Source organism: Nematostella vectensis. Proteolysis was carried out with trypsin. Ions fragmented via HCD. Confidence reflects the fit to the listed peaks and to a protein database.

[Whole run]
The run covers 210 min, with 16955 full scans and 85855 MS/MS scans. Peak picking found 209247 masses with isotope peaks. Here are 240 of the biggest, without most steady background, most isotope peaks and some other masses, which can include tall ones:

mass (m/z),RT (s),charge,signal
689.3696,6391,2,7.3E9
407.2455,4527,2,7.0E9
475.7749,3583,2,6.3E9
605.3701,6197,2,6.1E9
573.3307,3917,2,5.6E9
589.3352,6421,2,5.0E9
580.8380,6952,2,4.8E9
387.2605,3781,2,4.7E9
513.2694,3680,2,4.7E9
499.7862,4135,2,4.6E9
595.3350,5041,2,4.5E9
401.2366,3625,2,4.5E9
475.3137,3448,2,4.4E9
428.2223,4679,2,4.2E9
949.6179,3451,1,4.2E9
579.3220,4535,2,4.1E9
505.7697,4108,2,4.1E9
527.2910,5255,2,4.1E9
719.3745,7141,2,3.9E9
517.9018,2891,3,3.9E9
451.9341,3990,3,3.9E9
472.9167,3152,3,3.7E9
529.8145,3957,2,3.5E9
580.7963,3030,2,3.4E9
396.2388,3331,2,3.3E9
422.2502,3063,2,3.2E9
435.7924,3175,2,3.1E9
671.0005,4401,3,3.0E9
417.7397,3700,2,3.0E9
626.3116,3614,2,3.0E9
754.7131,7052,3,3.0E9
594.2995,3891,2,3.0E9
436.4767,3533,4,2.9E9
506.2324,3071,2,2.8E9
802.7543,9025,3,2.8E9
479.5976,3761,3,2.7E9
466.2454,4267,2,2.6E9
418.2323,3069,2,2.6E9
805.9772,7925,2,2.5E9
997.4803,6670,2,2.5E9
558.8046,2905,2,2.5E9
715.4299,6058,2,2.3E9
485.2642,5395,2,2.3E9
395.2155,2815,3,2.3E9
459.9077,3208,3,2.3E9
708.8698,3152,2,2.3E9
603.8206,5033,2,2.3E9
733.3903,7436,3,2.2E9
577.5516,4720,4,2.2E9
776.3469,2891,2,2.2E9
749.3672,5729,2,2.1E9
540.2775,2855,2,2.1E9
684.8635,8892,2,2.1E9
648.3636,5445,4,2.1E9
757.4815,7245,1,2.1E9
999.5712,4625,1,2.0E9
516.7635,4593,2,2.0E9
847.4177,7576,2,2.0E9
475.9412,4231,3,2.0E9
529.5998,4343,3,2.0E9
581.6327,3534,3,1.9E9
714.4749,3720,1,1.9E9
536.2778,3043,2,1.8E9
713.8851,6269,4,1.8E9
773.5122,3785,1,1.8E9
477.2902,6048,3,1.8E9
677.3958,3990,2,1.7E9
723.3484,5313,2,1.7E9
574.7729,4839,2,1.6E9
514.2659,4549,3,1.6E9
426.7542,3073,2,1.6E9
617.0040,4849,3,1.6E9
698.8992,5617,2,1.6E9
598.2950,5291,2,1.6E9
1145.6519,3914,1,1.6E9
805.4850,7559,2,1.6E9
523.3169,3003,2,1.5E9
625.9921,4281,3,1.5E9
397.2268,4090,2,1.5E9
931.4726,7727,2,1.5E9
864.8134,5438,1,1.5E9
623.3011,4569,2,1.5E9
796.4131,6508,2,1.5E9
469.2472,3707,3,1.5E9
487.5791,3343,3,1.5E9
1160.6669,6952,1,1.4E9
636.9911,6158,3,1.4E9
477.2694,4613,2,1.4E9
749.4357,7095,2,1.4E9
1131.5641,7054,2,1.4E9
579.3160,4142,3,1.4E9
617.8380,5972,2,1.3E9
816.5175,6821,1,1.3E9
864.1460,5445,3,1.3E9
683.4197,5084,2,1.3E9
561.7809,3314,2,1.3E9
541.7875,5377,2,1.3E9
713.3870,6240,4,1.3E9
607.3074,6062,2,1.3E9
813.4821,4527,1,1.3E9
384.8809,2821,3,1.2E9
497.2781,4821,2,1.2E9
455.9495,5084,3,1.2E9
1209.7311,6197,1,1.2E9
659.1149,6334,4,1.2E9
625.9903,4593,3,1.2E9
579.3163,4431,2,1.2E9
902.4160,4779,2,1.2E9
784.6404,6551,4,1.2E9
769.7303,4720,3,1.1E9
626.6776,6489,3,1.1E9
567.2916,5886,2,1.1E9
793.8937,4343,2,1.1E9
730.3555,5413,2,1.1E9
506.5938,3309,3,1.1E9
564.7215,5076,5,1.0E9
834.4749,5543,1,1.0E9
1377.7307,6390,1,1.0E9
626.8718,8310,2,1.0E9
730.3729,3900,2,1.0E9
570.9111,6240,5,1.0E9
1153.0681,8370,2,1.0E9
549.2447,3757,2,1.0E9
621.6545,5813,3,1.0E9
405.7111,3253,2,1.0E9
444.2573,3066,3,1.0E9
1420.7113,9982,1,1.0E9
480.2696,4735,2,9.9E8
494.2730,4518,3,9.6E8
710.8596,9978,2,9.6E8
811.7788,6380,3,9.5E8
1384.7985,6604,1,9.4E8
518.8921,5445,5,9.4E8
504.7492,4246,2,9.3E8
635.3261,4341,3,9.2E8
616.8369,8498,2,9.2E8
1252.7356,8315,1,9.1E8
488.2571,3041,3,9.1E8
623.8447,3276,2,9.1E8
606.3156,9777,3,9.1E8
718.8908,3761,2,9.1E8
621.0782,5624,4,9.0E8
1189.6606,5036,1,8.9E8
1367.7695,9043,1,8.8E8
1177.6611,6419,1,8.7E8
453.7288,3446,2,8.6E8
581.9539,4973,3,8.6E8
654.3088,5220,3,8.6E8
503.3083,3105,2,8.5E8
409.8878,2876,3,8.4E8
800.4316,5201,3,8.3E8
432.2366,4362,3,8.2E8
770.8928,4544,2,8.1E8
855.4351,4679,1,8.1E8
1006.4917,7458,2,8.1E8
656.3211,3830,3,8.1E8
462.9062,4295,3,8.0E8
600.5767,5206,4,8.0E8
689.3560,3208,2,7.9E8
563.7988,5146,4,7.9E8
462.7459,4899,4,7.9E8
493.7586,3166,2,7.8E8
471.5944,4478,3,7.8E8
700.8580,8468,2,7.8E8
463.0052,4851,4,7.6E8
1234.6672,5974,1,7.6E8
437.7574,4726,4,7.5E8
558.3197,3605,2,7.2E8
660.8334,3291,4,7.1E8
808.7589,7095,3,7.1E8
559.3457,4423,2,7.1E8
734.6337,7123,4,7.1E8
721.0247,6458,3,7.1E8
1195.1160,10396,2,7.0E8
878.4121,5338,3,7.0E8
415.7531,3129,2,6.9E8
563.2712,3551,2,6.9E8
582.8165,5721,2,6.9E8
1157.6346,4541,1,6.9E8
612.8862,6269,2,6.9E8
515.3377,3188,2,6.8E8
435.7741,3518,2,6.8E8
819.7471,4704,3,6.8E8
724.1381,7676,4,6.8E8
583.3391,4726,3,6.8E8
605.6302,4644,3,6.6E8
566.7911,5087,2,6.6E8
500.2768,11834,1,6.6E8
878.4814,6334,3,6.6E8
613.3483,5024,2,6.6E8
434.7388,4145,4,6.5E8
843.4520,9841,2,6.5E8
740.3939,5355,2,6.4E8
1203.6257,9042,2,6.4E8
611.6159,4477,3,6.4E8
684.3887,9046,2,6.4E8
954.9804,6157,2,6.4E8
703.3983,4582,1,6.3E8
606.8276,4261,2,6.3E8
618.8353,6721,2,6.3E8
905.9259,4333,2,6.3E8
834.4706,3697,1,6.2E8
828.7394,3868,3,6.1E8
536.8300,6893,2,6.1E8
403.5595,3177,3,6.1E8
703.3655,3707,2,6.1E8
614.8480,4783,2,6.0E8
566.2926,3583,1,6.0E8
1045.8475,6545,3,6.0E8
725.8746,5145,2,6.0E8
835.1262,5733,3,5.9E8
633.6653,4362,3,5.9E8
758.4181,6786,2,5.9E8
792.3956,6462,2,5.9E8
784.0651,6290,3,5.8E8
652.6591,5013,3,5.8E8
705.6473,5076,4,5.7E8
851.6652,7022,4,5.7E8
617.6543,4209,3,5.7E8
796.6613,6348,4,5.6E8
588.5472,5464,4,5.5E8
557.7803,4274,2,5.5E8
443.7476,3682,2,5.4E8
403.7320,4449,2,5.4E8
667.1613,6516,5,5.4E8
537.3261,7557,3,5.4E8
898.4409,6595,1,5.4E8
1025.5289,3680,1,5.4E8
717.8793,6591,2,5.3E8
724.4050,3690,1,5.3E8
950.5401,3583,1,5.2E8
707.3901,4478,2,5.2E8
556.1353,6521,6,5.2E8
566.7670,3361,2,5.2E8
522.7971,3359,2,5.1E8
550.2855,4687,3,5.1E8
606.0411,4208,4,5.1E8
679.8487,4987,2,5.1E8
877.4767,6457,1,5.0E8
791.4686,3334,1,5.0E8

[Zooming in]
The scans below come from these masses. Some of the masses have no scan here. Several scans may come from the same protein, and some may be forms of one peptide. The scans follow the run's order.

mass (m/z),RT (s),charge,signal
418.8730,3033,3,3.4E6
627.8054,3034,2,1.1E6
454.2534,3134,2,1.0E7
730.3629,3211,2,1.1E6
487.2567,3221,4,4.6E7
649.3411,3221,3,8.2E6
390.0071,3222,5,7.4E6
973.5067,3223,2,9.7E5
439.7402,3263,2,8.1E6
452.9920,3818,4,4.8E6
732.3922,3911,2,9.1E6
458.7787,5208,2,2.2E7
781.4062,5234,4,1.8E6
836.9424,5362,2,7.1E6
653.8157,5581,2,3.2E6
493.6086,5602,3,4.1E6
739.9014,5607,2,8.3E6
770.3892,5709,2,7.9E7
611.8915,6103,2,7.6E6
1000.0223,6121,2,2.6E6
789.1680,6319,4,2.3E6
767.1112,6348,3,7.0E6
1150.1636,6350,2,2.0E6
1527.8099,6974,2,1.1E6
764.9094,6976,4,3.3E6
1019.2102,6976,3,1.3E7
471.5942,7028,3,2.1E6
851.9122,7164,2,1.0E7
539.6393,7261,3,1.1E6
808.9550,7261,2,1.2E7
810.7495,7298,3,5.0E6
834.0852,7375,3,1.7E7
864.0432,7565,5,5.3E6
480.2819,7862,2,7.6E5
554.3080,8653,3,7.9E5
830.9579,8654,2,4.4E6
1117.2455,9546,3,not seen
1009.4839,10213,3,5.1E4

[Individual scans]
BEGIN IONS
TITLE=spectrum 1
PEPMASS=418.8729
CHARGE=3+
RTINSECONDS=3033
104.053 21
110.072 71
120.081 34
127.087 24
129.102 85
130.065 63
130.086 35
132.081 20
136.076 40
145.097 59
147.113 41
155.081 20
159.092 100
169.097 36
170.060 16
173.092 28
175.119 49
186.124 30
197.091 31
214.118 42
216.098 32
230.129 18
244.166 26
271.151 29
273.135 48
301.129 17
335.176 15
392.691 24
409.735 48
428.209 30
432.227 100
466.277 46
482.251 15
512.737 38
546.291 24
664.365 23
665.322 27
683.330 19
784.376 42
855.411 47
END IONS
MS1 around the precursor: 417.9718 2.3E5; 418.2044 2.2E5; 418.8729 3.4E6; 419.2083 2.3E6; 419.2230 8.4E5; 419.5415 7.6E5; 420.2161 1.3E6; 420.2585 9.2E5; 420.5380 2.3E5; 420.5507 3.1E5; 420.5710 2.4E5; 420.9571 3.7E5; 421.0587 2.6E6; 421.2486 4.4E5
Explained peaks:
147.11  y1 +K
335.18  y3 +GM
432.23  y4 +P
683.33  y6 +NH
784.38  y7 +T
392.69  y7^2+
855.41  y8 +A
428.21  y8^2+
214.12  b2 +VN
129.10  y1-H2O
130.09  y1-NH3
512.74  y9-NH3^2+
197.09  b2-NH3
186.12  a2
127.09  int(PG-CO)
145.10  int(AT-CO)
155.08  int(PG)
173.09  int(AT)
216.10  int(TN)
273.14  int(NW-CO)
301.13  int(NW)
104.05  imm(M)
110.07  imm(H)
159.09  imm(W)
Candidate sequences:
1) VNWATNHPGMK | firm
Source protein: RRM domain-containing protein (NEMVEDRAFT_v1g133070, A7SUY1)

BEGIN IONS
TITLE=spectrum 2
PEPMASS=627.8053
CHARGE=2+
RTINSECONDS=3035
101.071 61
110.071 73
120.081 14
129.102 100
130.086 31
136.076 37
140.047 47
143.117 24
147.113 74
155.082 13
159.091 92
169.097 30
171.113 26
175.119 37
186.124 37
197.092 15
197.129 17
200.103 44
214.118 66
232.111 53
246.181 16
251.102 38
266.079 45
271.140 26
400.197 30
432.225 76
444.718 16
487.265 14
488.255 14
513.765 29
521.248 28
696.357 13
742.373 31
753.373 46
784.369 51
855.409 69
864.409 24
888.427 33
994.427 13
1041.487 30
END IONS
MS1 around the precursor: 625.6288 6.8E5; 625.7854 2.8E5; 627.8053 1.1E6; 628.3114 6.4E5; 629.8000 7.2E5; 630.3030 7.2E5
Same neutral mass as scan 1, at another charge and at about the same time. Shared peaks include that scan's b2, y1, y4, y7 and y8.
Explained peaks:
147.11  y1 +K
432.23  y4 +PGM
784.37  y7 +TNH
855.41  y8 +A
1041.49  y9 +W
521.25  y9^2+
214.12  b2 +VN
400.20  b3 +W
129.10  y1-H2O
130.09  y1-NH3
197.09  b2-NH3
186.12  a2
155.08  int(PG)
110.07  imm(H)
159.09  imm(W)
Candidate sequences:
1) VNWATNHPGMK | firm
Source protein: RRM domain-containing protein (NEMVEDRAFT_v1g133070, A7SUY1)

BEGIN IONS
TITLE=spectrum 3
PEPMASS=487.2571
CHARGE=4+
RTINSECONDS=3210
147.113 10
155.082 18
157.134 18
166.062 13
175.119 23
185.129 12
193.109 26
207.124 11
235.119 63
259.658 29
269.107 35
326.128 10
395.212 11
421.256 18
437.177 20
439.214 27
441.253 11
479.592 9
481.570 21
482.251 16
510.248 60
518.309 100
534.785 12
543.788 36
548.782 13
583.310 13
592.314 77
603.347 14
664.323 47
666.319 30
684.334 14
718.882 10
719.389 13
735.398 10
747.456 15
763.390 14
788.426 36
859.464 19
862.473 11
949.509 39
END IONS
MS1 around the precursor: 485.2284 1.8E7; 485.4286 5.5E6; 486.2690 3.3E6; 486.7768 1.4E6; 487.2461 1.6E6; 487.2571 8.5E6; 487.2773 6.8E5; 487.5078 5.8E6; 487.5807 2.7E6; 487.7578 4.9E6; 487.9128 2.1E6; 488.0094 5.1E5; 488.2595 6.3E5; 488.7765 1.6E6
Explained peaks:
175.12  y1 +R
421.26  y3 +FV
518.31  y4 +P
259.66  y4^2+
747.46  y6 +TK
862.47  y7 +D
949.51  y8 +S
543.79  y9^2+ +H
592.31  y10^2+ +P
395.21  y10^3+
718.88  y13^2+ +PGV
479.59  y13^3+
269.11  b2 +HM
326.13  b3 +G
439.21  b4 +L
510.25  b5 +A
664.32  b7 +PG
763.39  b8 +V
534.79  y9-H2O^2+
583.31  y10-H2O^2+
482.25  a5
735.40  a8
155.08  int(PG)
157.13  int(LA-CO)
185.13  int(LA)
207.12  int(PH-CO)
235.12  int(PH)
437.18  int(PHSD)
666.32  int(PHSDTK)
719.39  y13^2+ 13C
Candidate sequences:
1) HMGLAPGVPHSDTKPFVR | firm
Source protein: Large ribosomal subunit protein uL15/eL18 domain-containing protein (NEMVEDRAFT_v1g236404, A7RJH9)

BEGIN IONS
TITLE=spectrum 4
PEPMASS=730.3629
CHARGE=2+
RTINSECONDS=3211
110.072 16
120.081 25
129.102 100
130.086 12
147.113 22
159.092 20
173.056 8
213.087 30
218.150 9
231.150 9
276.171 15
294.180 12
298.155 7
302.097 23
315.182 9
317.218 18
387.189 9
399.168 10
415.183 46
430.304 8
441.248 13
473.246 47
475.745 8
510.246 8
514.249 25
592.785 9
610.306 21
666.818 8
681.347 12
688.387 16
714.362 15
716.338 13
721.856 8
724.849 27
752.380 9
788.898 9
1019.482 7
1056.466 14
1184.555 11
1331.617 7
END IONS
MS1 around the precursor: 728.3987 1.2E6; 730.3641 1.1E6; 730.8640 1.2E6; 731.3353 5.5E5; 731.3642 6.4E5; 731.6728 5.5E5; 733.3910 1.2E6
Explained peaks:
147.11  y1 +K
294.18  y2 +F
441.25  y3 +F
1056.47  y9
1184.56  y10 +K
592.79  y10^2+
1331.62  y11 +F
276.17  b2 +KF
1019.48  b9
510.25  b9^2+
129.10  y1-H2O
130.09  y1-NH3
721.86  p-NH3^2+
387.19  int(KEE)
120.08  imm(F)
Candidate sequences:
1) KFKEENGADFFK | firm
Source protein: Uroporphyrinogen decarboxylase (NEMVEDRAFT_v1g190553, A7SJQ0)

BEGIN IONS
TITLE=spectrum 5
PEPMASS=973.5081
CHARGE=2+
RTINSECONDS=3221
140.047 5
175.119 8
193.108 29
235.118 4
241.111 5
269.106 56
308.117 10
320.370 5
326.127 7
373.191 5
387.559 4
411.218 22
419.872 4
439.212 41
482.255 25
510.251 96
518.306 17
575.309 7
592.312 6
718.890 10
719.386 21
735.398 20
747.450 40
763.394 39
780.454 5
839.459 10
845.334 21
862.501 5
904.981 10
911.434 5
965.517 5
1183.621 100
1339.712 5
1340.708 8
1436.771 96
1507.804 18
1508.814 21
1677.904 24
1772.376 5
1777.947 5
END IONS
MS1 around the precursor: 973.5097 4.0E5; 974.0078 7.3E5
Same neutral mass as scan 3, in a different charge state and at about the same time. Shared peaks include scan 3's b4, b5, b8, y1, y4, y6, y10^2+ and y13^2+.
Explained peaks:
175.12  y1 +R
518.31  y4 +PFV
747.45  y6 +TK
1183.62  y10
592.31  y10^2+
1339.71  y12 +GV
1436.77  y13 +P
718.89  y13^2+
1507.80  y14 +A
1677.90  y16 +GL
839.46  y16^2+
904.98  y17^2+ +M
269.11  b2 +HM
326.13  b3 +G
439.21  b4 +L
510.25  b5 +A
763.39  b8 +PGV
308.12  b3-H2O
241.11  a2
411.22  a4
482.26  a5
735.40  a8
235.12  int(PH)
373.19  int(MGLA)
1340.71  y12 13C
1508.81  y14 13C
Candidate sequences:
1) HMGLAPGVPHSDTKPFVR | firm
Source protein: Large ribosomal subunit protein uL15/eL18 domain-containing protein (NEMVEDRAFT_v1g236404, A7RJH9)

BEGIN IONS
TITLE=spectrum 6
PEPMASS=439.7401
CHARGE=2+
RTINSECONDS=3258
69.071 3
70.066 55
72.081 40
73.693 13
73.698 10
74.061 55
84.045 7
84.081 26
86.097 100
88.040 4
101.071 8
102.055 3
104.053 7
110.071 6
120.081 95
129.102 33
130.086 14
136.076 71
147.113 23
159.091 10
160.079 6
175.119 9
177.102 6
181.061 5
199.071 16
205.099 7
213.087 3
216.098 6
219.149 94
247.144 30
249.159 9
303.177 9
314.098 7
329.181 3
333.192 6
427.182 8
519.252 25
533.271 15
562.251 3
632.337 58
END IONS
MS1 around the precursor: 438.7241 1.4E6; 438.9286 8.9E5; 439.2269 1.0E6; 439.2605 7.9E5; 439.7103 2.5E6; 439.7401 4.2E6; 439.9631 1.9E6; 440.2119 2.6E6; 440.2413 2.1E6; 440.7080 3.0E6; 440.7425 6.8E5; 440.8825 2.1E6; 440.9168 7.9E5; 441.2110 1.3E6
Explained peaks:
175.12  y1 +R
303.18  y2 +Q
519.25  y4 +SE
632.34  y5 +L
247.14  b2 +FV
219.15  a2
72.08  imm(V)
84.05  imm(E-H2O)
86.10  imm(L/I)
101.07  imm(Q)
102.06  imm(E)
120.08  imm(F)
Candidate sequences:
1) FVLSEQR | good
Source protein: Fructose-1,6-bisphosphatase isozyme 2 (NEMVEDRAFT_v1g172491, A7SNH7)

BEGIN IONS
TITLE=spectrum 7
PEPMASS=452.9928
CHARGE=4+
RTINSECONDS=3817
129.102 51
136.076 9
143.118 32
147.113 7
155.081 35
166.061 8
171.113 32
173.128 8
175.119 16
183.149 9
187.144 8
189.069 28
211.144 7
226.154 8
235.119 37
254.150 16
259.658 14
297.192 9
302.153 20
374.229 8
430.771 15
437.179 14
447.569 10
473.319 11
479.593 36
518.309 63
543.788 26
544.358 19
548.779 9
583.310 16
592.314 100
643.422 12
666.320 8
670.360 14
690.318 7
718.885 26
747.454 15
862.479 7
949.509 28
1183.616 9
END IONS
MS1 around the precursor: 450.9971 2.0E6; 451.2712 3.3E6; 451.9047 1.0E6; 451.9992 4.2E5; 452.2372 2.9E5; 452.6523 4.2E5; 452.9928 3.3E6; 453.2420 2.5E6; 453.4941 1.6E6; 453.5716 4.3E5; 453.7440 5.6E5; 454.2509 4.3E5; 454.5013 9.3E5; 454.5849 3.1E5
Against scan 3, this peptide measures about 137.06 Da lighter. Shared peaks include that scan's y4^2+, y6, y7, y8, y9^2+, y10^2+, y13^2+ and y13^3+. Shifted by that mass: scan 3's b3 to 189.07 (b2 here), b4 to 302.15 (b3 here).
Explained peaks:
175.12  y1 +R
518.31  y4 +PFV
259.66  y4^2+
747.45  y6 +TK
374.23  y6^2+
862.48  y7 +D
949.51  y8 +S
543.79  y9^2+ +H
1183.62  y10 +P
592.31  y10^2+
670.36  y12^2+ +GV
718.89  y13^2+ +P
479.59  y13^3+
189.07  b2 +MG
302.15  b3 +L
583.31  y10-H2O^2+
143.12  int(GL-CO)
155.08  int(PG)
171.11  int(GL)
226.15  int(KP)
235.12  int(PH)
254.15  int(PGV)
437.18  int(PHSD)
666.32  int(PHSDTK)
Candidate sequences:
1) MGLAPGVPHSDTKPFVR | firm
Source protein: Large ribosomal subunit protein uL15/eL18 domain-containing protein (NEMVEDRAFT_v1g236404, A7RJH9)

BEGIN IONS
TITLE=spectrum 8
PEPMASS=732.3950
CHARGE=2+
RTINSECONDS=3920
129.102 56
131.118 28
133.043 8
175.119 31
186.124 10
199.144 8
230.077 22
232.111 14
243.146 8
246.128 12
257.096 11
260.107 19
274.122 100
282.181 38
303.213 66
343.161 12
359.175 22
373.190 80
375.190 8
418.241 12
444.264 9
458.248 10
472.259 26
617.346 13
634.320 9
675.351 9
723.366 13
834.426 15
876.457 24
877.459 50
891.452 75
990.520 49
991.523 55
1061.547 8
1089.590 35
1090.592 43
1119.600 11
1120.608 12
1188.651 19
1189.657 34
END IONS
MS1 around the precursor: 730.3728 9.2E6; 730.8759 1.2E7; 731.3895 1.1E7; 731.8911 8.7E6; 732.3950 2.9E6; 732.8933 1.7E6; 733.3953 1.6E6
Explained peaks:
175.12  y1 +R
303.21  y2 +K
418.24  y3 +D
634.32  y5 +TD
834.43  y7 +SI
891.45  y8 +G
990.52  y9 +V
1089.59  y10 +V
1188.65  y11 +V
274.12  b2 +IC(+57.02)
373.19  b3 +V
472.26  b4 +V
246.13  a2
444.26  a4
199.14  int(VV)
232.11  int(C(+57.02)V-CO)
260.11  int(C(+57.02)V)
359.18  int(C(+57.02)VV)
133.04  imm(C(cam))
991.52  y9 13C
1090.59  y10 13C
1189.66  y11 13C
Candidate sequences:
1) IC(+57.02)VVVGSITDDKR isolated at M+2 | firm
Source protein: Large ribosomal subunit protein uL15/eL18 domain-containing protein (NEMVEDRAFT_v1g236404, A7RJH9)

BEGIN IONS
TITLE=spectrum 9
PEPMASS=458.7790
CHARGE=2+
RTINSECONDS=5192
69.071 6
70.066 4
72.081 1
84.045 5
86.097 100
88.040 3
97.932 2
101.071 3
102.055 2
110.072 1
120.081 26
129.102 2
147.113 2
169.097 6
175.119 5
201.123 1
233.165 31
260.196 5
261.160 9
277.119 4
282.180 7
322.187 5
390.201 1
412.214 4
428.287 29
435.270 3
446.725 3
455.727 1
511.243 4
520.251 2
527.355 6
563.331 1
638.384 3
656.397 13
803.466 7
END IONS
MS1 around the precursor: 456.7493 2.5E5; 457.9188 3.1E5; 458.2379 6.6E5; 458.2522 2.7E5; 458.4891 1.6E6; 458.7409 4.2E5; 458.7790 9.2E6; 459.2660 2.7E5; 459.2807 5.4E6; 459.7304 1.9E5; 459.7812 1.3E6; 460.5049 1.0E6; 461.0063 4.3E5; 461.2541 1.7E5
Explained peaks:
147.11  y1 +K
260.20  y2 +L
428.29  y4 +PA
527.36  y5 +V
656.40  y6 +E
803.47  y7 +F
261.16  b2 +IF
390.20  b3 +E
129.10  y1-H2O
638.38  y6-H2O
233.17  a2
169.10  int(PA)
277.12  int(FE)
282.18  int(PAL)
70.07  imm(P)
72.08  imm(V)
84.05  imm(E-H2O)
86.10  imm(L/I)
102.06  imm(E)
120.08  imm(F)
Candidate sequences:
1) IFEVPALK | firm
Source protein: Large ribosomal subunit protein uL15/eL18 domain-containing protein (NEMVEDRAFT_v1g236404, A7RJH9)

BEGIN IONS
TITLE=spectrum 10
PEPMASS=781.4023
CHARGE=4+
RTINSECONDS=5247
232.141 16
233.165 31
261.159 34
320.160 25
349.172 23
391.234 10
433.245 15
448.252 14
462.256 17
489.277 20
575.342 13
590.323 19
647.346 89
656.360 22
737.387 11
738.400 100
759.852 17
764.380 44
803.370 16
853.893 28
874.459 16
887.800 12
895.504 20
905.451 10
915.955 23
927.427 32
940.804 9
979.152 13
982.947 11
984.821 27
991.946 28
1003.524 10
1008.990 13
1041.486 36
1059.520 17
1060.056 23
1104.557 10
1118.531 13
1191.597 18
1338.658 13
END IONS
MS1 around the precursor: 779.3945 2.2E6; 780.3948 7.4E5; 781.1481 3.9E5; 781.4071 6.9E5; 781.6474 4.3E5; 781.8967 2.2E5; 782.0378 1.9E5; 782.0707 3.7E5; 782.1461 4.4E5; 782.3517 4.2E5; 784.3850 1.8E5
Explained peaks:
489.28  y4
590.32  y5 +T
647.35  y6 +G
874.46  y8 +NL
1003.52  y9 +E
1104.56  y10 +T
1191.60  y11 +S
1338.66  y12 +F
905.45  y16^2+
1060.06  y19^2+ +PLV
940.80  y25^3+
Candidate sequences:
1) AVMC(+57.02)NELGKPLVVEDKFSTENLGTSQVR isolated at M+1 | good
Source protein: Quinone oxidoreductase-like protein 2 homolog (v1g238856, A7RK30)

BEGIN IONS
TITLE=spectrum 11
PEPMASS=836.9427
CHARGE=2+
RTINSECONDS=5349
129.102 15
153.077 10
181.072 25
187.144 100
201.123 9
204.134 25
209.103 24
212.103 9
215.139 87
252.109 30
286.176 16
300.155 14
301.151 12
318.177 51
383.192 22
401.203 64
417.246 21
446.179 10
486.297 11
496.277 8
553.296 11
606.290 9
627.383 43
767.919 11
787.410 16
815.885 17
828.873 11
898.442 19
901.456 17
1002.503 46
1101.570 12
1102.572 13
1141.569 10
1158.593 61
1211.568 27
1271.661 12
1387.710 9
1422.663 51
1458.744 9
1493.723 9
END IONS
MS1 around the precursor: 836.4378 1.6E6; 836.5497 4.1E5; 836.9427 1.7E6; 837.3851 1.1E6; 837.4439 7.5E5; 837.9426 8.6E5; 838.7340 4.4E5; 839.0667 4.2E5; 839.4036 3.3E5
Explained peaks:
300.16  b3 +AVE
401.20  b4 +T
1102.57  b11
383.19  b4-H2O
553.30  b6-H2O
Candidate sequences:
1) AVETGLLDGVFMHKR | tentative
Source protein: non-specific serine/threonine protein kinase (NEMVEDRAFT_v1g105673, A7S5T5), if the peptide is right

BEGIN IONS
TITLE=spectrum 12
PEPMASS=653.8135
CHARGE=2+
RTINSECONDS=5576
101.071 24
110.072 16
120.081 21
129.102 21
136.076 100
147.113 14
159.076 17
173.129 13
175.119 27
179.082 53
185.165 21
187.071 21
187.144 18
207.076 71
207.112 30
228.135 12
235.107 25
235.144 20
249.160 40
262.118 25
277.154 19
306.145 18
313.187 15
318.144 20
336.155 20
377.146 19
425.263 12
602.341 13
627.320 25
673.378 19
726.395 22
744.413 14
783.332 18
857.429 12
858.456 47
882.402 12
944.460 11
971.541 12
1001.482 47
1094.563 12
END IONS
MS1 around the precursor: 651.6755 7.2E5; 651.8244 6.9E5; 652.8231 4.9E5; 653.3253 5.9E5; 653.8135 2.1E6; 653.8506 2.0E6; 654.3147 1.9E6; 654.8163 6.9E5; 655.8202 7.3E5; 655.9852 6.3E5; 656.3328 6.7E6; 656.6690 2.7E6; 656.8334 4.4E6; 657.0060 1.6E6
Explained peaks:
175.12  y1 +R
425.26  y3 +LH
627.32  y5 +SD
726.40  y6 +V
857.43  y7 +M
944.46  y8 +S
1001.48  y9 +G
207.08  b1 +(+43.01)-Y
306.15  b2 +V
179.08  a1
110.07  imm(H)
136.08  imm(Y)
Candidate sequences:
1) (+43.01)-YVGSMVSDLHR | good
Source protein: Fructose-1,6-bisphosphatase isozyme 2 (NEMVEDRAFT_v1g172491, A7SNH7)

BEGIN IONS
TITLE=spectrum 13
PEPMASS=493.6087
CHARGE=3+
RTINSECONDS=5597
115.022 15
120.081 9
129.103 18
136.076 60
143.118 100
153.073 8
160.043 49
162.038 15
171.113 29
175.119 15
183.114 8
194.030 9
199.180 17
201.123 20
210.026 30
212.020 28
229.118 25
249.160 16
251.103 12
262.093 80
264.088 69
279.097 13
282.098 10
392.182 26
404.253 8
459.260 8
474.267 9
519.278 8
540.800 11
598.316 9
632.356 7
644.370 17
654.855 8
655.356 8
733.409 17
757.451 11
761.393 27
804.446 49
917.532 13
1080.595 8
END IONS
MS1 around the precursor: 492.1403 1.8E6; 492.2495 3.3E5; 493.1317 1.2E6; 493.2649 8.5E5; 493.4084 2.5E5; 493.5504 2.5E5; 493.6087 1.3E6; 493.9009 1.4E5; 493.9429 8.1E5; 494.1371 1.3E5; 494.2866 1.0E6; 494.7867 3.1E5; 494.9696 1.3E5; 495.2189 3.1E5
Explained peaks:
404.25  y3 +KEK
519.28  y4 +D
632.36  y5 +L
733.41  y6 +T
804.45  y7 +A
917.53  y8 +I
1080.60  y9 +Y
540.80  y9^2+
598.32  y10^2+ +D
654.86  y11^2+ +L
171.11  b2 +AV
129.10  y1-H2O
143.12  a2
392.18  int(LDY)
136.08  imm(Y)
655.36  y11^2+ 13C
Candidate sequences:
1) AVLDYIATLDKEK | firm
Source protein: Leucine-rich repeat-containing protein 47 (NEMVEDRAFT_v1g203816, A7RY02)

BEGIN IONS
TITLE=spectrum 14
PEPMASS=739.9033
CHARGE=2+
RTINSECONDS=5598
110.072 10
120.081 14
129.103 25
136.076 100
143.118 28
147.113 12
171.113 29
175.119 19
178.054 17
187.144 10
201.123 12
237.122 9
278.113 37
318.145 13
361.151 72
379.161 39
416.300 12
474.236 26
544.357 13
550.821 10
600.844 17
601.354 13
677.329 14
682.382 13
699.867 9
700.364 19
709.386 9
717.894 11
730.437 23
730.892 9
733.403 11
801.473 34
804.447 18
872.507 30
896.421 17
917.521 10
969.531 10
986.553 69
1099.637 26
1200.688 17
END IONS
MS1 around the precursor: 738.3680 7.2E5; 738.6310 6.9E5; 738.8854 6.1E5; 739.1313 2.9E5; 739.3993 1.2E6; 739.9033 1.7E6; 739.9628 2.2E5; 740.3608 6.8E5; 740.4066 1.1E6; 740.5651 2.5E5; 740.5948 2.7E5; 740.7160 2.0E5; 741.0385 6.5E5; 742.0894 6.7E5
The same neutral mass as scan 13, at another charge and at about the same time. Shared peaks include that scan's b2, y6 and y7.
Explained peaks:
147.11  y1 +K
733.40  y6
804.45  y7 +A
171.11  b2 +AV
129.10  y1-H2O
143.12  a2
136.08  imm(Y)
Candidate sequences:
1) AVLDYIATLDKEK | good
Source protein: Leucine-rich repeat-containing protein 47 (NEMVEDRAFT_v1g203816, A7RY02)

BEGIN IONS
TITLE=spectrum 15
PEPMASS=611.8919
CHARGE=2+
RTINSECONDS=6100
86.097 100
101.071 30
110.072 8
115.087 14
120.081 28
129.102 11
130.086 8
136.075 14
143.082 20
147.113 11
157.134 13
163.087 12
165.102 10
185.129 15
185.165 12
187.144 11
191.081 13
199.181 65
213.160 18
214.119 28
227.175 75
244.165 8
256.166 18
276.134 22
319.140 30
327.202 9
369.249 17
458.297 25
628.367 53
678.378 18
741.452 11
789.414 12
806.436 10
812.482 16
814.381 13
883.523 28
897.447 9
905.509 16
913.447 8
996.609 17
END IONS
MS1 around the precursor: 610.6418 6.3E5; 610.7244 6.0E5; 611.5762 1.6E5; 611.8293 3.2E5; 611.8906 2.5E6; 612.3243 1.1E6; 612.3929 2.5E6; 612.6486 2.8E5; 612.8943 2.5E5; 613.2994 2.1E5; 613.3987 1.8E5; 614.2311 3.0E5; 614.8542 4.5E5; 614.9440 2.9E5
Explained peaks:
147.11  y1 +K
628.37  y6
741.45  y7 +I
812.48  y8 +A
883.52  y9 +A
996.61  y10 +I
227.18  b2 +IL
129.10  y1-H2O
130.09  y1-NH3
199.18  a2
115.09  int(AA-CO)
143.08  int(AA)
157.13  int(IA-CO)
185.13  int(IA)
256.17  int(IAA)
369.25  int(LIAA)
86.10  imm(L/I)
Candidate sequences:
1) ILIAAIPEIAAK | firm
Source protein: S-methyl-5'-thioadenosine phosphorylase (v1g214799, A7SN31)

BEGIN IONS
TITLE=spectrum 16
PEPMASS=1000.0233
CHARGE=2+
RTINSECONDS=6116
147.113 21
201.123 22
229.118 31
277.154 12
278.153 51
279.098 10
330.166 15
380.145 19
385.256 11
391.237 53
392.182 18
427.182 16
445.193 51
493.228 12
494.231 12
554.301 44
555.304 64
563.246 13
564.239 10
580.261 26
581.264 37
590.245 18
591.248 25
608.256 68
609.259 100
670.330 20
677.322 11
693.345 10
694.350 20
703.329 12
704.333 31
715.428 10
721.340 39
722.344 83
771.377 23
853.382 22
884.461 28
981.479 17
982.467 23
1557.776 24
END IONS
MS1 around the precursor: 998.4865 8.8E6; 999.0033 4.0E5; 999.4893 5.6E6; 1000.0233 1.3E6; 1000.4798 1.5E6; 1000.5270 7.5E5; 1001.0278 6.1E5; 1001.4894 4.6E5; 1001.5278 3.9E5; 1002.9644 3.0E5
Explained peaks:
385.26  y3 +PIR
1557.78  y13
722.34  y12-NH3^2+
Candidate sequences:
1) IVQTPEMAC(+57.02)ELTLQPIR | tentative
2) HVEQDLSIEDKTLVSGTK | speculative
Source protein: Uroporphyrinogen decarboxylase (NEMVEDRAFT_v1g190553, A7SJQ0), if the peptide is right

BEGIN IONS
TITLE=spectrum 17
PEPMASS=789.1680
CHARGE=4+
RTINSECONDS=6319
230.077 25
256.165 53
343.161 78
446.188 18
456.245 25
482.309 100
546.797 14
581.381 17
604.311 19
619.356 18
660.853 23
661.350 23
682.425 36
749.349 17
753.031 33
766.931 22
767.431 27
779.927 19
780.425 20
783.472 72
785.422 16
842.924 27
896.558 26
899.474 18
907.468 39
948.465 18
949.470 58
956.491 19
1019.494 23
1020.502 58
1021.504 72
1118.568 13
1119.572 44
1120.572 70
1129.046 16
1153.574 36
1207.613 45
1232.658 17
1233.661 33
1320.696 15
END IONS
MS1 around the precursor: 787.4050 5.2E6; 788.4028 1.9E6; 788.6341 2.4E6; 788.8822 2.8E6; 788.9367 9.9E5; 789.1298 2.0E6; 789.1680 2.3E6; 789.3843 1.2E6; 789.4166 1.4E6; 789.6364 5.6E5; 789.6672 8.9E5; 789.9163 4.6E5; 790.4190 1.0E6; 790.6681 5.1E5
Explained peaks:
482.31  y4
581.38  y5 +V
682.43  y6 +T
783.47  y7 +T
896.56  y8 +L
842.92  b15^2+
899.47  b16^2+ +L
956.49  b17^2+ +N
1129.05  b20^2+ +C(+57.02)NA
753.03  b20^3+
Candidate sequences:
1) LPAEIGHMEHLQTLNLNC(+57.02)NALTTVPPLR isolated at M+1 | good
Source protein: Leucine-rich repeat-containing protein 47 (NEMVEDRAFT_v1g203816, A7RY02)

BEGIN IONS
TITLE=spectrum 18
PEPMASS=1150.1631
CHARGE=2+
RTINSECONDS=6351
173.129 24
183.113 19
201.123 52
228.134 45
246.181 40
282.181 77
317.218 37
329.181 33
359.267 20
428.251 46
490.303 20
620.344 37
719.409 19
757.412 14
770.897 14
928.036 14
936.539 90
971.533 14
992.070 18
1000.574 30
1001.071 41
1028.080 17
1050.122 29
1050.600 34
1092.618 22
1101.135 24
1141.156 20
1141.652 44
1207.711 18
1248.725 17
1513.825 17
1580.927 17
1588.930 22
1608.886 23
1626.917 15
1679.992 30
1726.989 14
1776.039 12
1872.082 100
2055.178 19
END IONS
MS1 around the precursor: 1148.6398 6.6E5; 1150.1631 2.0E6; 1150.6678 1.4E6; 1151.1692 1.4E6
Explained peaks:
246.18  y2 +VK
359.27  y3 +L
620.34  y5 +C(+57.02)T
719.41  y6 +V
1092.62  y9 +PYI
1248.73  y10 +R
1588.93  y13 +LQV
1872.08  y16 +PSV
936.54  y16^2+
1000.57  y17^2+ +Q
1050.12  y18^2+ +V
201.12  b2 +VT
428.25  b4 +VQ
1207.71  b11
1580.93  b14 +PYI
1679.99  b15 +V
928.04  y16-NH3^2+
992.07  y17-NH3^2+
183.11  b2-H2O
282.18  b3-H2O
173.13  a2
1141.16  p-H2O^2+
1141.65  p-NH3^2+
228.13  int(VQ)
329.18  int(TVQ)
1001.07  y17^2+ 13C
Candidate sequences:
1) VTVQPSVLQVRPYIVC(+57.02)TLVK | firm
Source protein: Leucine-rich repeat-containing protein 47 (NEMVEDRAFT_v1g203816, A7RY02)

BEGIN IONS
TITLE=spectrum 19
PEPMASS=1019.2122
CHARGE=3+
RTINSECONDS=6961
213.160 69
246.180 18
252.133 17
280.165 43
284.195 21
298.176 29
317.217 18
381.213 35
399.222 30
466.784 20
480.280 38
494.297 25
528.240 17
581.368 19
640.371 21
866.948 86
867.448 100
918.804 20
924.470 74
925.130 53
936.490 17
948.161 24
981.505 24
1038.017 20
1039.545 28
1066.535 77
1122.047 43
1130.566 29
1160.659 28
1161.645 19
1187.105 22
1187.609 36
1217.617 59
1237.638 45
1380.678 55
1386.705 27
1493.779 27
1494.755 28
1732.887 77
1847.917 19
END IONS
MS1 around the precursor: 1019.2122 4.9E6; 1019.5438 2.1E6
Explained peaks:
246.18  y2 +VK
317.22  y3 +A
480.28  y4 +Y
936.49  y8
1217.62  y11 +GSH
1380.68  y12 +Y
1493.78  y13 +L
1732.89  y16 +PAA
866.95  y16^2+
1847.92  y17 +D
924.47  y17^2+
1038.02  y19^2+ +NL
1066.54  y20^2+ +G
1130.57  y21^2+ +Q
1187.11  y22^2+ +L
1237.64  y23^2+ +T
948.16  y27^3+
213.16  b2 +IV
284.20  b3 +A
581.37  b6 +PTV
1122.05  y21-NH3^2+
280.17  int(PTV-H2O)
298.18  int(PTV)
399.22  int(PTVT)
867.45  y16^2+ 13C
1187.61  y22^2+ 13C
Candidate sequences:
1) IVAPTVTLQGNLDPAALYGSHEDIVYAVK isolated at M+1 | firm
Source protein: Uroporphyrinogen decarboxylase (NEMVEDRAFT_v1g190553, A7SJQ0)

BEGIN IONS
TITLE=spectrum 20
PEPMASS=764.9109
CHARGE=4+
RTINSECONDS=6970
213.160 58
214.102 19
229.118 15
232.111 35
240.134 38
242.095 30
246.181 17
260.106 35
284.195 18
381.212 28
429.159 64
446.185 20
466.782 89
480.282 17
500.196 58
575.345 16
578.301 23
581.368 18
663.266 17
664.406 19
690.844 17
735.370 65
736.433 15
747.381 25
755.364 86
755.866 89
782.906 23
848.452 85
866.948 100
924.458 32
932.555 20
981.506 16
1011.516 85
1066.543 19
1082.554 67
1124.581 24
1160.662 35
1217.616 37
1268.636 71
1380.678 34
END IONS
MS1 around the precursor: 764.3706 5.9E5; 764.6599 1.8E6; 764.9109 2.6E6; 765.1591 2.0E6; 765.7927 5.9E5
Explained peaks:
246.18  y2 +VK
480.28  y4 +YA
1217.62  y11
1380.68  y12 +Y
690.84  y12^2+
747.38  y13^2+ +L
782.91  y14^2+ +A
866.95  y16^2+ +PA
578.30  y16^3+
924.46  y17^2+ +D
1066.54  y20^2+ +GNL
213.16  b2 +IV
284.20  b3 +A
581.37  b6 +PTV
1124.58  b22^2+
664.41  b7-H2O
240.13  int(PAA)
Candidate sequences:
1) IVAPTVTLQGNLDPAALYGSHEDIVYAVK isolated at M+2 | good
Source protein: Uroporphyrinogen decarboxylase (NEMVEDRAFT_v1g190553, A7SJQ0)

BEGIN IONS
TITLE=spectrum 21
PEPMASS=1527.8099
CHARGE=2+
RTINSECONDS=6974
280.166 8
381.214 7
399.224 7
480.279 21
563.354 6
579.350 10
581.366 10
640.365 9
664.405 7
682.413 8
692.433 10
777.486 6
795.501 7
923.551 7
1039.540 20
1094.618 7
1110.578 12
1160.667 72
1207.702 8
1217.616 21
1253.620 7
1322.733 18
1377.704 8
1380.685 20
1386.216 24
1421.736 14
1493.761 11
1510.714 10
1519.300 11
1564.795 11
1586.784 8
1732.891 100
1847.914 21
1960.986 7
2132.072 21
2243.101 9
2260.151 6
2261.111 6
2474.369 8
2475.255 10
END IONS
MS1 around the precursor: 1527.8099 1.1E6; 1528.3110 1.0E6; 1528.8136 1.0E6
Explained peaks:
480.28  y4
579.35  y5 +V
692.43  y6 +I
1217.62  y11
1380.69  y12 +Y
1493.76  y13 +L
1564.80  y14 +A
1732.89  y16 +PA
1847.91  y17 +D
1960.99  y18 +L
2132.07  y20 +GN
1386.22  y26^2+
1421.74  y27^2+ +A
581.37  b6
682.41  b7 +T
795.50  b8 +L
923.55  b9 +Q
1094.62  b11 +GN
1207.70  b12 +L
1322.73  b13 +D
2243.10  y21-NH3
1377.70  y26-NH3^2+
563.35  b6-H2O
664.41  b7-H2O
777.49  b8-H2O
1519.30  p-NH3^2+
399.22  int(PTVT)
640.37  int(PTVTLQ)
Candidate sequences:
1) IVAPTVTLQGNLDPAALYGSHEDIVYAVK | firm
Source protein: Uroporphyrinogen decarboxylase (NEMVEDRAFT_v1g190553, A7SJQ0)

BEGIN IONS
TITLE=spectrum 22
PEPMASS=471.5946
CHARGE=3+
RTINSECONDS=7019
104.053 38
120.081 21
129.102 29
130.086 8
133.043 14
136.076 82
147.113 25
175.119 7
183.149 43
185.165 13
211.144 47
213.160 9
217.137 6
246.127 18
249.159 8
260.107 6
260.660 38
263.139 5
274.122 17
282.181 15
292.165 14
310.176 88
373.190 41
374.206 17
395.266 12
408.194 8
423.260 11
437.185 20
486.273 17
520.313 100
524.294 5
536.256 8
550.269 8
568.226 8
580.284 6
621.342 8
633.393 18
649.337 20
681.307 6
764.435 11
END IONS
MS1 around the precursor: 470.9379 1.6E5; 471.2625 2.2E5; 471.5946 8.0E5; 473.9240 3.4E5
Explained peaks: none
Candidate sequences: not identified

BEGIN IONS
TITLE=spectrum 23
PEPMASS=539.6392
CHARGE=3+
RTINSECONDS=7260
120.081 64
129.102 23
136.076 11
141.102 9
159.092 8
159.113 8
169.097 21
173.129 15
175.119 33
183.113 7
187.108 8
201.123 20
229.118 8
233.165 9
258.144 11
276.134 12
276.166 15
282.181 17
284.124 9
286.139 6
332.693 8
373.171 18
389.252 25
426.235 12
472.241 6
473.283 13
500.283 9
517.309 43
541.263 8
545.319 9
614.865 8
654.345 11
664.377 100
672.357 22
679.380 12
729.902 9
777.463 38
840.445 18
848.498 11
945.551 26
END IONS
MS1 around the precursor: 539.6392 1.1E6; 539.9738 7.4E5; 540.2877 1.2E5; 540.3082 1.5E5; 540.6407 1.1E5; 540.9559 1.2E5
Explained peaks:
175.12  y1 +R
276.17  y2 +T
389.25  y3 +L
517.31  y4 +Q
664.38  y5 +F
332.69  y5^2+
777.46  y6 +I
848.50  y7 +A
945.55  y8 +P
473.28  y8^2+
201.12  b2 +IS
672.36  b7
840.45  b9 +PA
500.28  y4-NH3
183.11  b2-H2O
282.18  b3-H2O
426.24  b5-H2O
654.35  b7-H2O
173.13  a2
141.10  int(PA-CO)
159.11  int(SV-CO)
169.10  int(PA)
187.11  int(SV)
229.12  int(LD)
258.14  int(SGL)
276.13  int(FQ)
284.12  int(DPA)
286.14  int(GLD)
373.17  int(SGLD)
120.08  imm(F)
Candidate sequences:
1) ISVSGLDPAIFQLTR | firm
Source protein: Leucine-rich repeat-containing protein 47 (NEMVEDRAFT_v1g203816, A7RY02)

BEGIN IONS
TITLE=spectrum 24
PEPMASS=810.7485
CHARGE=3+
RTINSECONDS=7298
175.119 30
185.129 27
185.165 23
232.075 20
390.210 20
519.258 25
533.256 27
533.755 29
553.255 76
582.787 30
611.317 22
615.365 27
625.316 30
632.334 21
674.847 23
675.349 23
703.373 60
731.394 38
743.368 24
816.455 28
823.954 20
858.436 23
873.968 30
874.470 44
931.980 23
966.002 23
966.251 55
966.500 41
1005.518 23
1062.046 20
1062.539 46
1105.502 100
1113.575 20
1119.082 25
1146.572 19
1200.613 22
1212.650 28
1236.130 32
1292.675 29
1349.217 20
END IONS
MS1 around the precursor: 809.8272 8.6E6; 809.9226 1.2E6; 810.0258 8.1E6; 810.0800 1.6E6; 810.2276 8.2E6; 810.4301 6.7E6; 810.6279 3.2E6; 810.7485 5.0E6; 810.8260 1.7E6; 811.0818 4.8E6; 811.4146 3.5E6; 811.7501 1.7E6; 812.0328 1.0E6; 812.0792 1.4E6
Explained peaks:
1105.50  y9
553.26  y9^2+
1212.65  b11
703.37  b13-NH3^2+
185.17  a2
Candidate sequences:
1) VLDLSENKLEAIPC(+57.02)ELADC(+57.02)LK | tentative
Source protein: Leucine-rich repeat-containing protein 47 (NEMVEDRAFT_v1g203816, A7RY02), if the peptide is right

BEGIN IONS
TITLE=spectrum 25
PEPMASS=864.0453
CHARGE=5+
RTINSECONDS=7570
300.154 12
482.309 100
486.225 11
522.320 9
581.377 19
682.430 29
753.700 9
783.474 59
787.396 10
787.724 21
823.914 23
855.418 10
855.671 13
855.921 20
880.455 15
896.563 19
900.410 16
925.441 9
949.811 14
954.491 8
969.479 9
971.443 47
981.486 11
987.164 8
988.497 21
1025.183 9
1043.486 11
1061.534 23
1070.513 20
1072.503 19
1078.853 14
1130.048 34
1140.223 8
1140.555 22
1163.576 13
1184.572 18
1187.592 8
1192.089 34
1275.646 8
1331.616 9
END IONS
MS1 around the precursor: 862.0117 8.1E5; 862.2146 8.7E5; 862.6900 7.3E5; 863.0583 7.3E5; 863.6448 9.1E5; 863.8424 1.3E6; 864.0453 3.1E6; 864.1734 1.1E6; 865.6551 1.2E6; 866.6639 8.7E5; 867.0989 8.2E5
Explained peaks:
482.31  y4
581.38  y5 +V
682.43  y6 +T
783.47  y7 +T
896.56  y8 +L
981.49  y26^3+
300.15  b3 +AID
1275.65  b12
1070.51  b20^2+
987.16  b27^3+
1025.18  b28^3+ +N
1140.22  b31^3+ +C(+57.02)NA
954.49  y17-NH3^2+
1061.53  b20-H2O^2+
1130.05  b21-H2O^2+
1140.56  b31^3+ 13C
Candidate sequences:
1) AIDFSGNSLEKLPAEIGHMEHLQTLNLNC(+57.02)NALTTVPPLR isolated at M+2 | tentative
2) AIDFSGNSLEKLPAEIGHMEHLQTLN(+0.98)LNC(+57.02)NALTTVPPLR isolated at M+1 | speculative
3) AIDFSGNSLEKLPAEIGHMEHLQTLNLN(+0.98)C(+57.02)NALTTVPPLR isolated at M+1 | speculative
4) AIDFSGN(+0.98)SLEKLPAEIGHMEHLQTLNLNC(+57.02)NALTTVPPLR isolated at M+1 | speculative
Source protein: Leucine-rich repeat-containing protein 47 (NEMVEDRAFT_v1g203816, A7RY02), if the peptide is right

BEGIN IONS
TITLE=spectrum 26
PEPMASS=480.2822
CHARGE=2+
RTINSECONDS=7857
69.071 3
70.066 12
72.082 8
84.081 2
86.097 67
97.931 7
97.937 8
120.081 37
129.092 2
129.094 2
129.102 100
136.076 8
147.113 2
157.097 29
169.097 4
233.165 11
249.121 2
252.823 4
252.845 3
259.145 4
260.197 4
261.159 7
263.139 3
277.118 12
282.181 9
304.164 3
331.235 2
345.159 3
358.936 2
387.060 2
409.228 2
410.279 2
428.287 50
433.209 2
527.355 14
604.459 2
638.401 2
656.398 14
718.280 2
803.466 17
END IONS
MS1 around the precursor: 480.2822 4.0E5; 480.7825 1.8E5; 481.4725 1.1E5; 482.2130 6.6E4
Relative to scan 9, this peptide measures about 43.01 Da heavier. Shared peaks include that scan's y1, y2, y4, y5, y6 and y7. Moved by the same mass: that scan's b2 to 304.16, b3 to 433.21.
Explained peaks:
147.11  y1 +K
260.20  y2 +L
331.24  y3 +A
428.29  y4 +P
527.36  y5 +V
656.40  y6 +E
803.47  y7 +F
157.10  b1 +(+43.01)-I
304.16  b2 +F
433.21  b3 +E
410.28  y4-H2O
129.10  a1
169.10  int(PA)
277.12  int(FE)
282.18  int(PAL)
70.07  imm(P)
72.08  imm(V)
84.08  imm(K-NH3)
86.10  imm(L/I)
120.08  imm(F)
Candidate sequences:
1) (+43.01)-IFEVPALK | good
Source protein: Large ribosomal subunit protein uL15/eL18 domain-containing protein (NEMVEDRAFT_v1g236404, A7RJH9)

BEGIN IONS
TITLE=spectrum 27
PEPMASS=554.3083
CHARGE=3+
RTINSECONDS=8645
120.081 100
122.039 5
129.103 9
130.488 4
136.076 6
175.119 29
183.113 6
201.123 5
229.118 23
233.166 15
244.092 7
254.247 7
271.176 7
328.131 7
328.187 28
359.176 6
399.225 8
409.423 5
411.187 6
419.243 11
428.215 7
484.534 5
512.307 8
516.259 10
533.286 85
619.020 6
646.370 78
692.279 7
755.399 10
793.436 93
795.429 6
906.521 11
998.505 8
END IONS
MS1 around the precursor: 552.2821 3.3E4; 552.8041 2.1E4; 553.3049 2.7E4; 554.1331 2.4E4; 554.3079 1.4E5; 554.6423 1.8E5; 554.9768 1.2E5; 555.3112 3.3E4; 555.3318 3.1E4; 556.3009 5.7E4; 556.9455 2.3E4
Explained peaks:
175.12  y1 +R
419.24  y3 +ML
533.29  y4 +N
646.37  y5 +I
793.44  y6 +F
906.52  y7 +L
229.12  b2 +LD
328.19  b3 +V
512.31  b5 +LA
755.40  b7 +NE
271.18  y2-NH3
516.26  y4-NH3
201.12  a2
244.09  int(NE)
359.18  int(INM)
399.23  int(DVLA)
428.22  int(LANE)
120.08  imm(F)
Candidate sequences:
1) LDVLANELFINMLR | firm
Source protein: Fructose-1,6-bisphosphatase isozyme 2 (NEMVEDRAFT_v1g172491, A7SNH7)

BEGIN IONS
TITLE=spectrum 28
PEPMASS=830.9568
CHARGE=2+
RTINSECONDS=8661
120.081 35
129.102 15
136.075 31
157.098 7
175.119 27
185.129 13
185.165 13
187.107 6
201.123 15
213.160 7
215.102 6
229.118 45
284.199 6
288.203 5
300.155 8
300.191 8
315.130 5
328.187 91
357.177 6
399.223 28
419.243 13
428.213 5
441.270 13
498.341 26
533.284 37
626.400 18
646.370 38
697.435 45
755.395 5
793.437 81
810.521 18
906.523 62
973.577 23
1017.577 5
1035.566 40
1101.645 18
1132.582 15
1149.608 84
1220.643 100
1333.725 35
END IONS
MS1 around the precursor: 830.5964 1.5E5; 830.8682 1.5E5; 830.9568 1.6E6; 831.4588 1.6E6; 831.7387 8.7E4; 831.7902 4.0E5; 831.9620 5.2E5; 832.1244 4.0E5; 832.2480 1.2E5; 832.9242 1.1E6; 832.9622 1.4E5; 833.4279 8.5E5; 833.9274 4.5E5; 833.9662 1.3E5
The same neutral mass as scan 27, in a different charge state and at about the same time. Recurring here: scan 27's b3, b7, y1, y3, y4, y5, y6 and y7.
Explained peaks:
175.12  y1 +R
288.20  y2 +L
419.24  y3 +M
533.28  y4 +N
646.37  y5 +I
793.44  y6 +F
906.52  y7 +L
1035.57  y8 +E
1149.61  y9 +N
1220.64  y10 +A
1333.73  y11 +L
229.12  b2 +LD
328.19  b3 +V
441.27  b4 +L
755.40  b7 +ANE
1132.58  y9-NH3
201.12  a2
300.19  a3
185.13  int(LA)
185.17  int(VL-CO)
187.11  int(DV-CO)
213.16  int(VL)
215.10  int(DV)
284.20  int(VLA)
315.13  int(ANE)
357.18  int(NEL)
399.22  int(DVLA)
428.21  int(LANE)
120.08  imm(F)
Candidate sequences:
1) LDVLANELFINMLR | firm
Source protein: Fructose-1,6-bisphosphatase isozyme 2 (NEMVEDRAFT_v1g172491, A7SNH7)

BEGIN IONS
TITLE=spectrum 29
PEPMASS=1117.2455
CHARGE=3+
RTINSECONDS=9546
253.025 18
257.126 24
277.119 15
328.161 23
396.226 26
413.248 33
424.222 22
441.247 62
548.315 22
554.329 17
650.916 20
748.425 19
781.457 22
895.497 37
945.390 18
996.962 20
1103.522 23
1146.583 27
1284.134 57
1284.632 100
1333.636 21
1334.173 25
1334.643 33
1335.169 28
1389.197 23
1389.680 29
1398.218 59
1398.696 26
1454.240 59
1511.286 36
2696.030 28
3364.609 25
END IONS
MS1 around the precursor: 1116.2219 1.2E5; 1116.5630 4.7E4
Explained peaks:
548.32  y4
748.43  y6 +SL
895.50  y7 +F
1284.13  y22^2+
1454.24  y25^2+ +LQV
328.16  b4
441.25  b5 +I
554.33  b6 +L
781.46  b8 +QV
1389.20  y24-NH3^2+
424.22  b5-NH3
1335.17  b25-H2O^2+
413.25  a5
257.13  int(GAQ)
1284.63  y22^2+ 13C
Candidate sequences:
1) AGAQILQVFESHGGLLGHDMFMLFSLPYLR isolated at M+2 | tentative
Source protein: Uroporphyrinogen decarboxylase (NEMVEDRAFT_v1g190553, A7SJQ0), if the peptide is right

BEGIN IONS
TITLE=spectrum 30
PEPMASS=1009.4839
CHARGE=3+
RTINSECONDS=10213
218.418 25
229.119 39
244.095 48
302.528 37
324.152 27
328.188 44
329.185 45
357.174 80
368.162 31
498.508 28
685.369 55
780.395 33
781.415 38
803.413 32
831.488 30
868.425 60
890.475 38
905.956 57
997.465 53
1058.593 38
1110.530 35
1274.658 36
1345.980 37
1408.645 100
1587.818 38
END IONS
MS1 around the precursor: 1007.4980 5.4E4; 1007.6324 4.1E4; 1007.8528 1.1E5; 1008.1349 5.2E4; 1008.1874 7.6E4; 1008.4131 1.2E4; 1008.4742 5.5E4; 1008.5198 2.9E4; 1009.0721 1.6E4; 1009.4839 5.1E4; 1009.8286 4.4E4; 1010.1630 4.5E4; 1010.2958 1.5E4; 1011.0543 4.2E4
Explained peaks:
868.43  y9
997.47  y10 +E
1110.53  y11 +I
890.48  b9
1274.66  b12 +PWT
1587.82  b15-H2O
244.10  int(EGG)
357.17  int(IEGG)
Candidate sequences:
1) VPLFGFTGAPWTLMSYM(+15.99)IEGGGSTNFTK isolated at M+1 | tentative
2) VPLFGFTGAPWTLM(+15.99)SYMIEGGGSTNFTK isolated at M+1 | speculative
Source protein: Uroporphyrinogen decarboxylase (NEMVEDRAFT_v1g190553, A7SJQ0), if the peptide is right

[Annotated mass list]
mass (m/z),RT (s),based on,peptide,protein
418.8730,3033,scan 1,VNWATNHPGMK,RRM domain-containing protein (A7SUY1)
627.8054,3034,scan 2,VNWATNHPGMK,RRM domain-containing protein (A7SUY1)
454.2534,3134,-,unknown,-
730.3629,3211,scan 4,KFKEENGADFFK,Uroporphyrinogen decarboxylase (A7SJQ0)
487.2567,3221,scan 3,HMGLAPGVPHSDTKPFVR,Large ribosomal subunit protein uL15/eL18 domain-containing protein (A7RJH9)
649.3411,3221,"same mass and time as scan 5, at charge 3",HMGLAPGVPHSDTKPFVR,Large ribosomal subunit protein uL15/eL18 domain-containing protein (A7RJH9)
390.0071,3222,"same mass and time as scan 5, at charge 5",HMGLAPGVPHSDTKPFVR,Large ribosomal subunit protein uL15/eL18 domain-containing protein (A7RJH9)
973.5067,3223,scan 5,HMGLAPGVPHSDTKPFVR,Large ribosomal subunit protein uL15/eL18 domain-containing protein (A7RJH9)
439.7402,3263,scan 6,FVLSEQR,"Fructose-1,6-bisphosphatase isozyme 2 (A7SNH7)"
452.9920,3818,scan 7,MGLAPGVPHSDTKPFVR,Large ribosomal subunit protein uL15/eL18 domain-containing protein (A7RJH9)
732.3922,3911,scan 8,IC(+57.02)VVVGSITDDKR isolated at M+2,Large ribosomal subunit protein uL15/eL18 domain-containing protein (A7RJH9)
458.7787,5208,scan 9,IFEVPALK,Large ribosomal subunit protein uL15/eL18 domain-containing protein (A7RJH9)
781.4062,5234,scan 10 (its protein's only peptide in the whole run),AVMC(+57.02)NELGKPLVVEDKFSTENLGTSQVR isolated at M+1,v1g238856 (rests on one peptide)
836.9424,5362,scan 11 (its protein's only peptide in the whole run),AVETGLLDGVFMHKR (uncertain),"non-specific serine/threonine protein kinase (A7S5T5), if the peptide is right (rests on one peptide)"
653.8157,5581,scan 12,(+43.01)-YVGSMVSDLHR,"Fructose-1,6-bisphosphatase isozyme 2 (A7SNH7)"
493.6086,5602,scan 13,AVLDYIATLDKEK,Leucine-rich repeat-containing protein 47 (A7RY02)
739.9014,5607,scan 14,AVLDYIATLDKEK,Leucine-rich repeat-containing protein 47 (A7RY02)
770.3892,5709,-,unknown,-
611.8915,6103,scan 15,ILIAAIPEIAAK,v1g214799
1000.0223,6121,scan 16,IVQTPEMAC(+57.02)ELTLQPIR (uncertain),"Uroporphyrinogen decarboxylase (A7SJQ0), if the peptide is right"
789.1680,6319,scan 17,LPAEIGHMEHLQTLNLNC(+57.02)NALTTVPPLR isolated at M+1,Leucine-rich repeat-containing protein 47 (A7RY02)
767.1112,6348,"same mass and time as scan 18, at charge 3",VTVQPSVLQVRPYIVC(+57.02)TLVK,Leucine-rich repeat-containing protein 47 (A7RY02)
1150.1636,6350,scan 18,VTVQPSVLQVRPYIVC(+57.02)TLVK,Leucine-rich repeat-containing protein 47 (A7RY02)
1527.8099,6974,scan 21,IVAPTVTLQGNLDPAALYGSHEDIVYAVK,Uroporphyrinogen decarboxylase (A7SJQ0)
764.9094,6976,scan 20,IVAPTVTLQGNLDPAALYGSHEDIVYAVK isolated at M+2,Uroporphyrinogen decarboxylase (A7SJQ0)
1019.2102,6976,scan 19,IVAPTVTLQGNLDPAALYGSHEDIVYAVK isolated at M+1,Uroporphyrinogen decarboxylase (A7SJQ0)
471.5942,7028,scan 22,unknown,-
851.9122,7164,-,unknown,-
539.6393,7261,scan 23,ISVSGLDPAIFQLTR,Leucine-rich repeat-containing protein 47 (A7RY02)
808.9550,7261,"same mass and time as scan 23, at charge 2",ISVSGLDPAIFQLTR,Leucine-rich repeat-containing protein 47 (A7RY02)
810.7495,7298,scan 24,VLDLSENKLEAIPC(+57.02)ELADC(+57.02)LK (uncertain),"Leucine-rich repeat-containing protein 47 (A7RY02), if the peptide is right"
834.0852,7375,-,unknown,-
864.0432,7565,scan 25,AIDFSGNSLEKLPAEIGHMEHLQTLNLNC(+57.02)NALTTVPPLR isolated at M+2 (only a guess),"Leucine-rich repeat-containing protein 47 (A7RY02), if the peptide is right"
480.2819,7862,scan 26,(+43.01)-IFEVPALK,Large ribosomal subunit protein uL15/eL18 domain-containing protein (A7RJH9)
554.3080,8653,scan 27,LDVLANELFINMLR,"Fructose-1,6-bisphosphatase isozyme 2 (A7SNH7)"
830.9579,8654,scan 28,LDVLANELFINMLR,"Fructose-1,6-bisphosphatase isozyme 2 (A7SNH7)"
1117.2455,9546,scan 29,AGAQILQVFESHGGLLGHDMFMLFSLPYLR isolated at M+2 (uncertain),"Uroporphyrinogen decarboxylase (A7SJQ0), if the peptide is right"
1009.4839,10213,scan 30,VPLFGFTGAPWTLMSYM(+15.99)IEGGGSTNFTK isolated at M+1 (uncertain),"Uroporphyrinogen decarboxylase (A7SJQ0), if the peptide is right"

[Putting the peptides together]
- Scans 3, 5, 7, 8, 9 and 26: 4 peptides of Large ribosomal subunit protein uL15/eL18 domain-containing protein (NEMVEDRAFT_v1g236404, A7RJH9). These scans cover residues 79-99 and 151-168 of its 188 residues.
- Scans 4, 19, 20 and 21: 2 peptides of Uroporphyrinogen decarboxylase (NEMVEDRAFT_v1g190553, A7SJQ0). These scans cover residues 47-58 and 291-319 of its 371 residues. Scans 16, 29 and 30 may belong here too.
- Scans 6, 12, 27 and 28: 3 peptides of Fructose-1,6-bisphosphatase isozyme 2 (NEMVEDRAFT_v1g172491, A7SNH7). These scans cover residues 12-18, 70-83 and 242-252 of its 335 residues.
- Scans 13, 14, 17, 18 and 23: 4 peptides of Leucine-rich repeat-containing protein 47 (NEMVEDRAFT_v1g203816, A7RY02). These scans cover residues 28-42, 102-129, 229-241 and 283-302 of its 522 residues. Scans 24 and 25 may belong here too.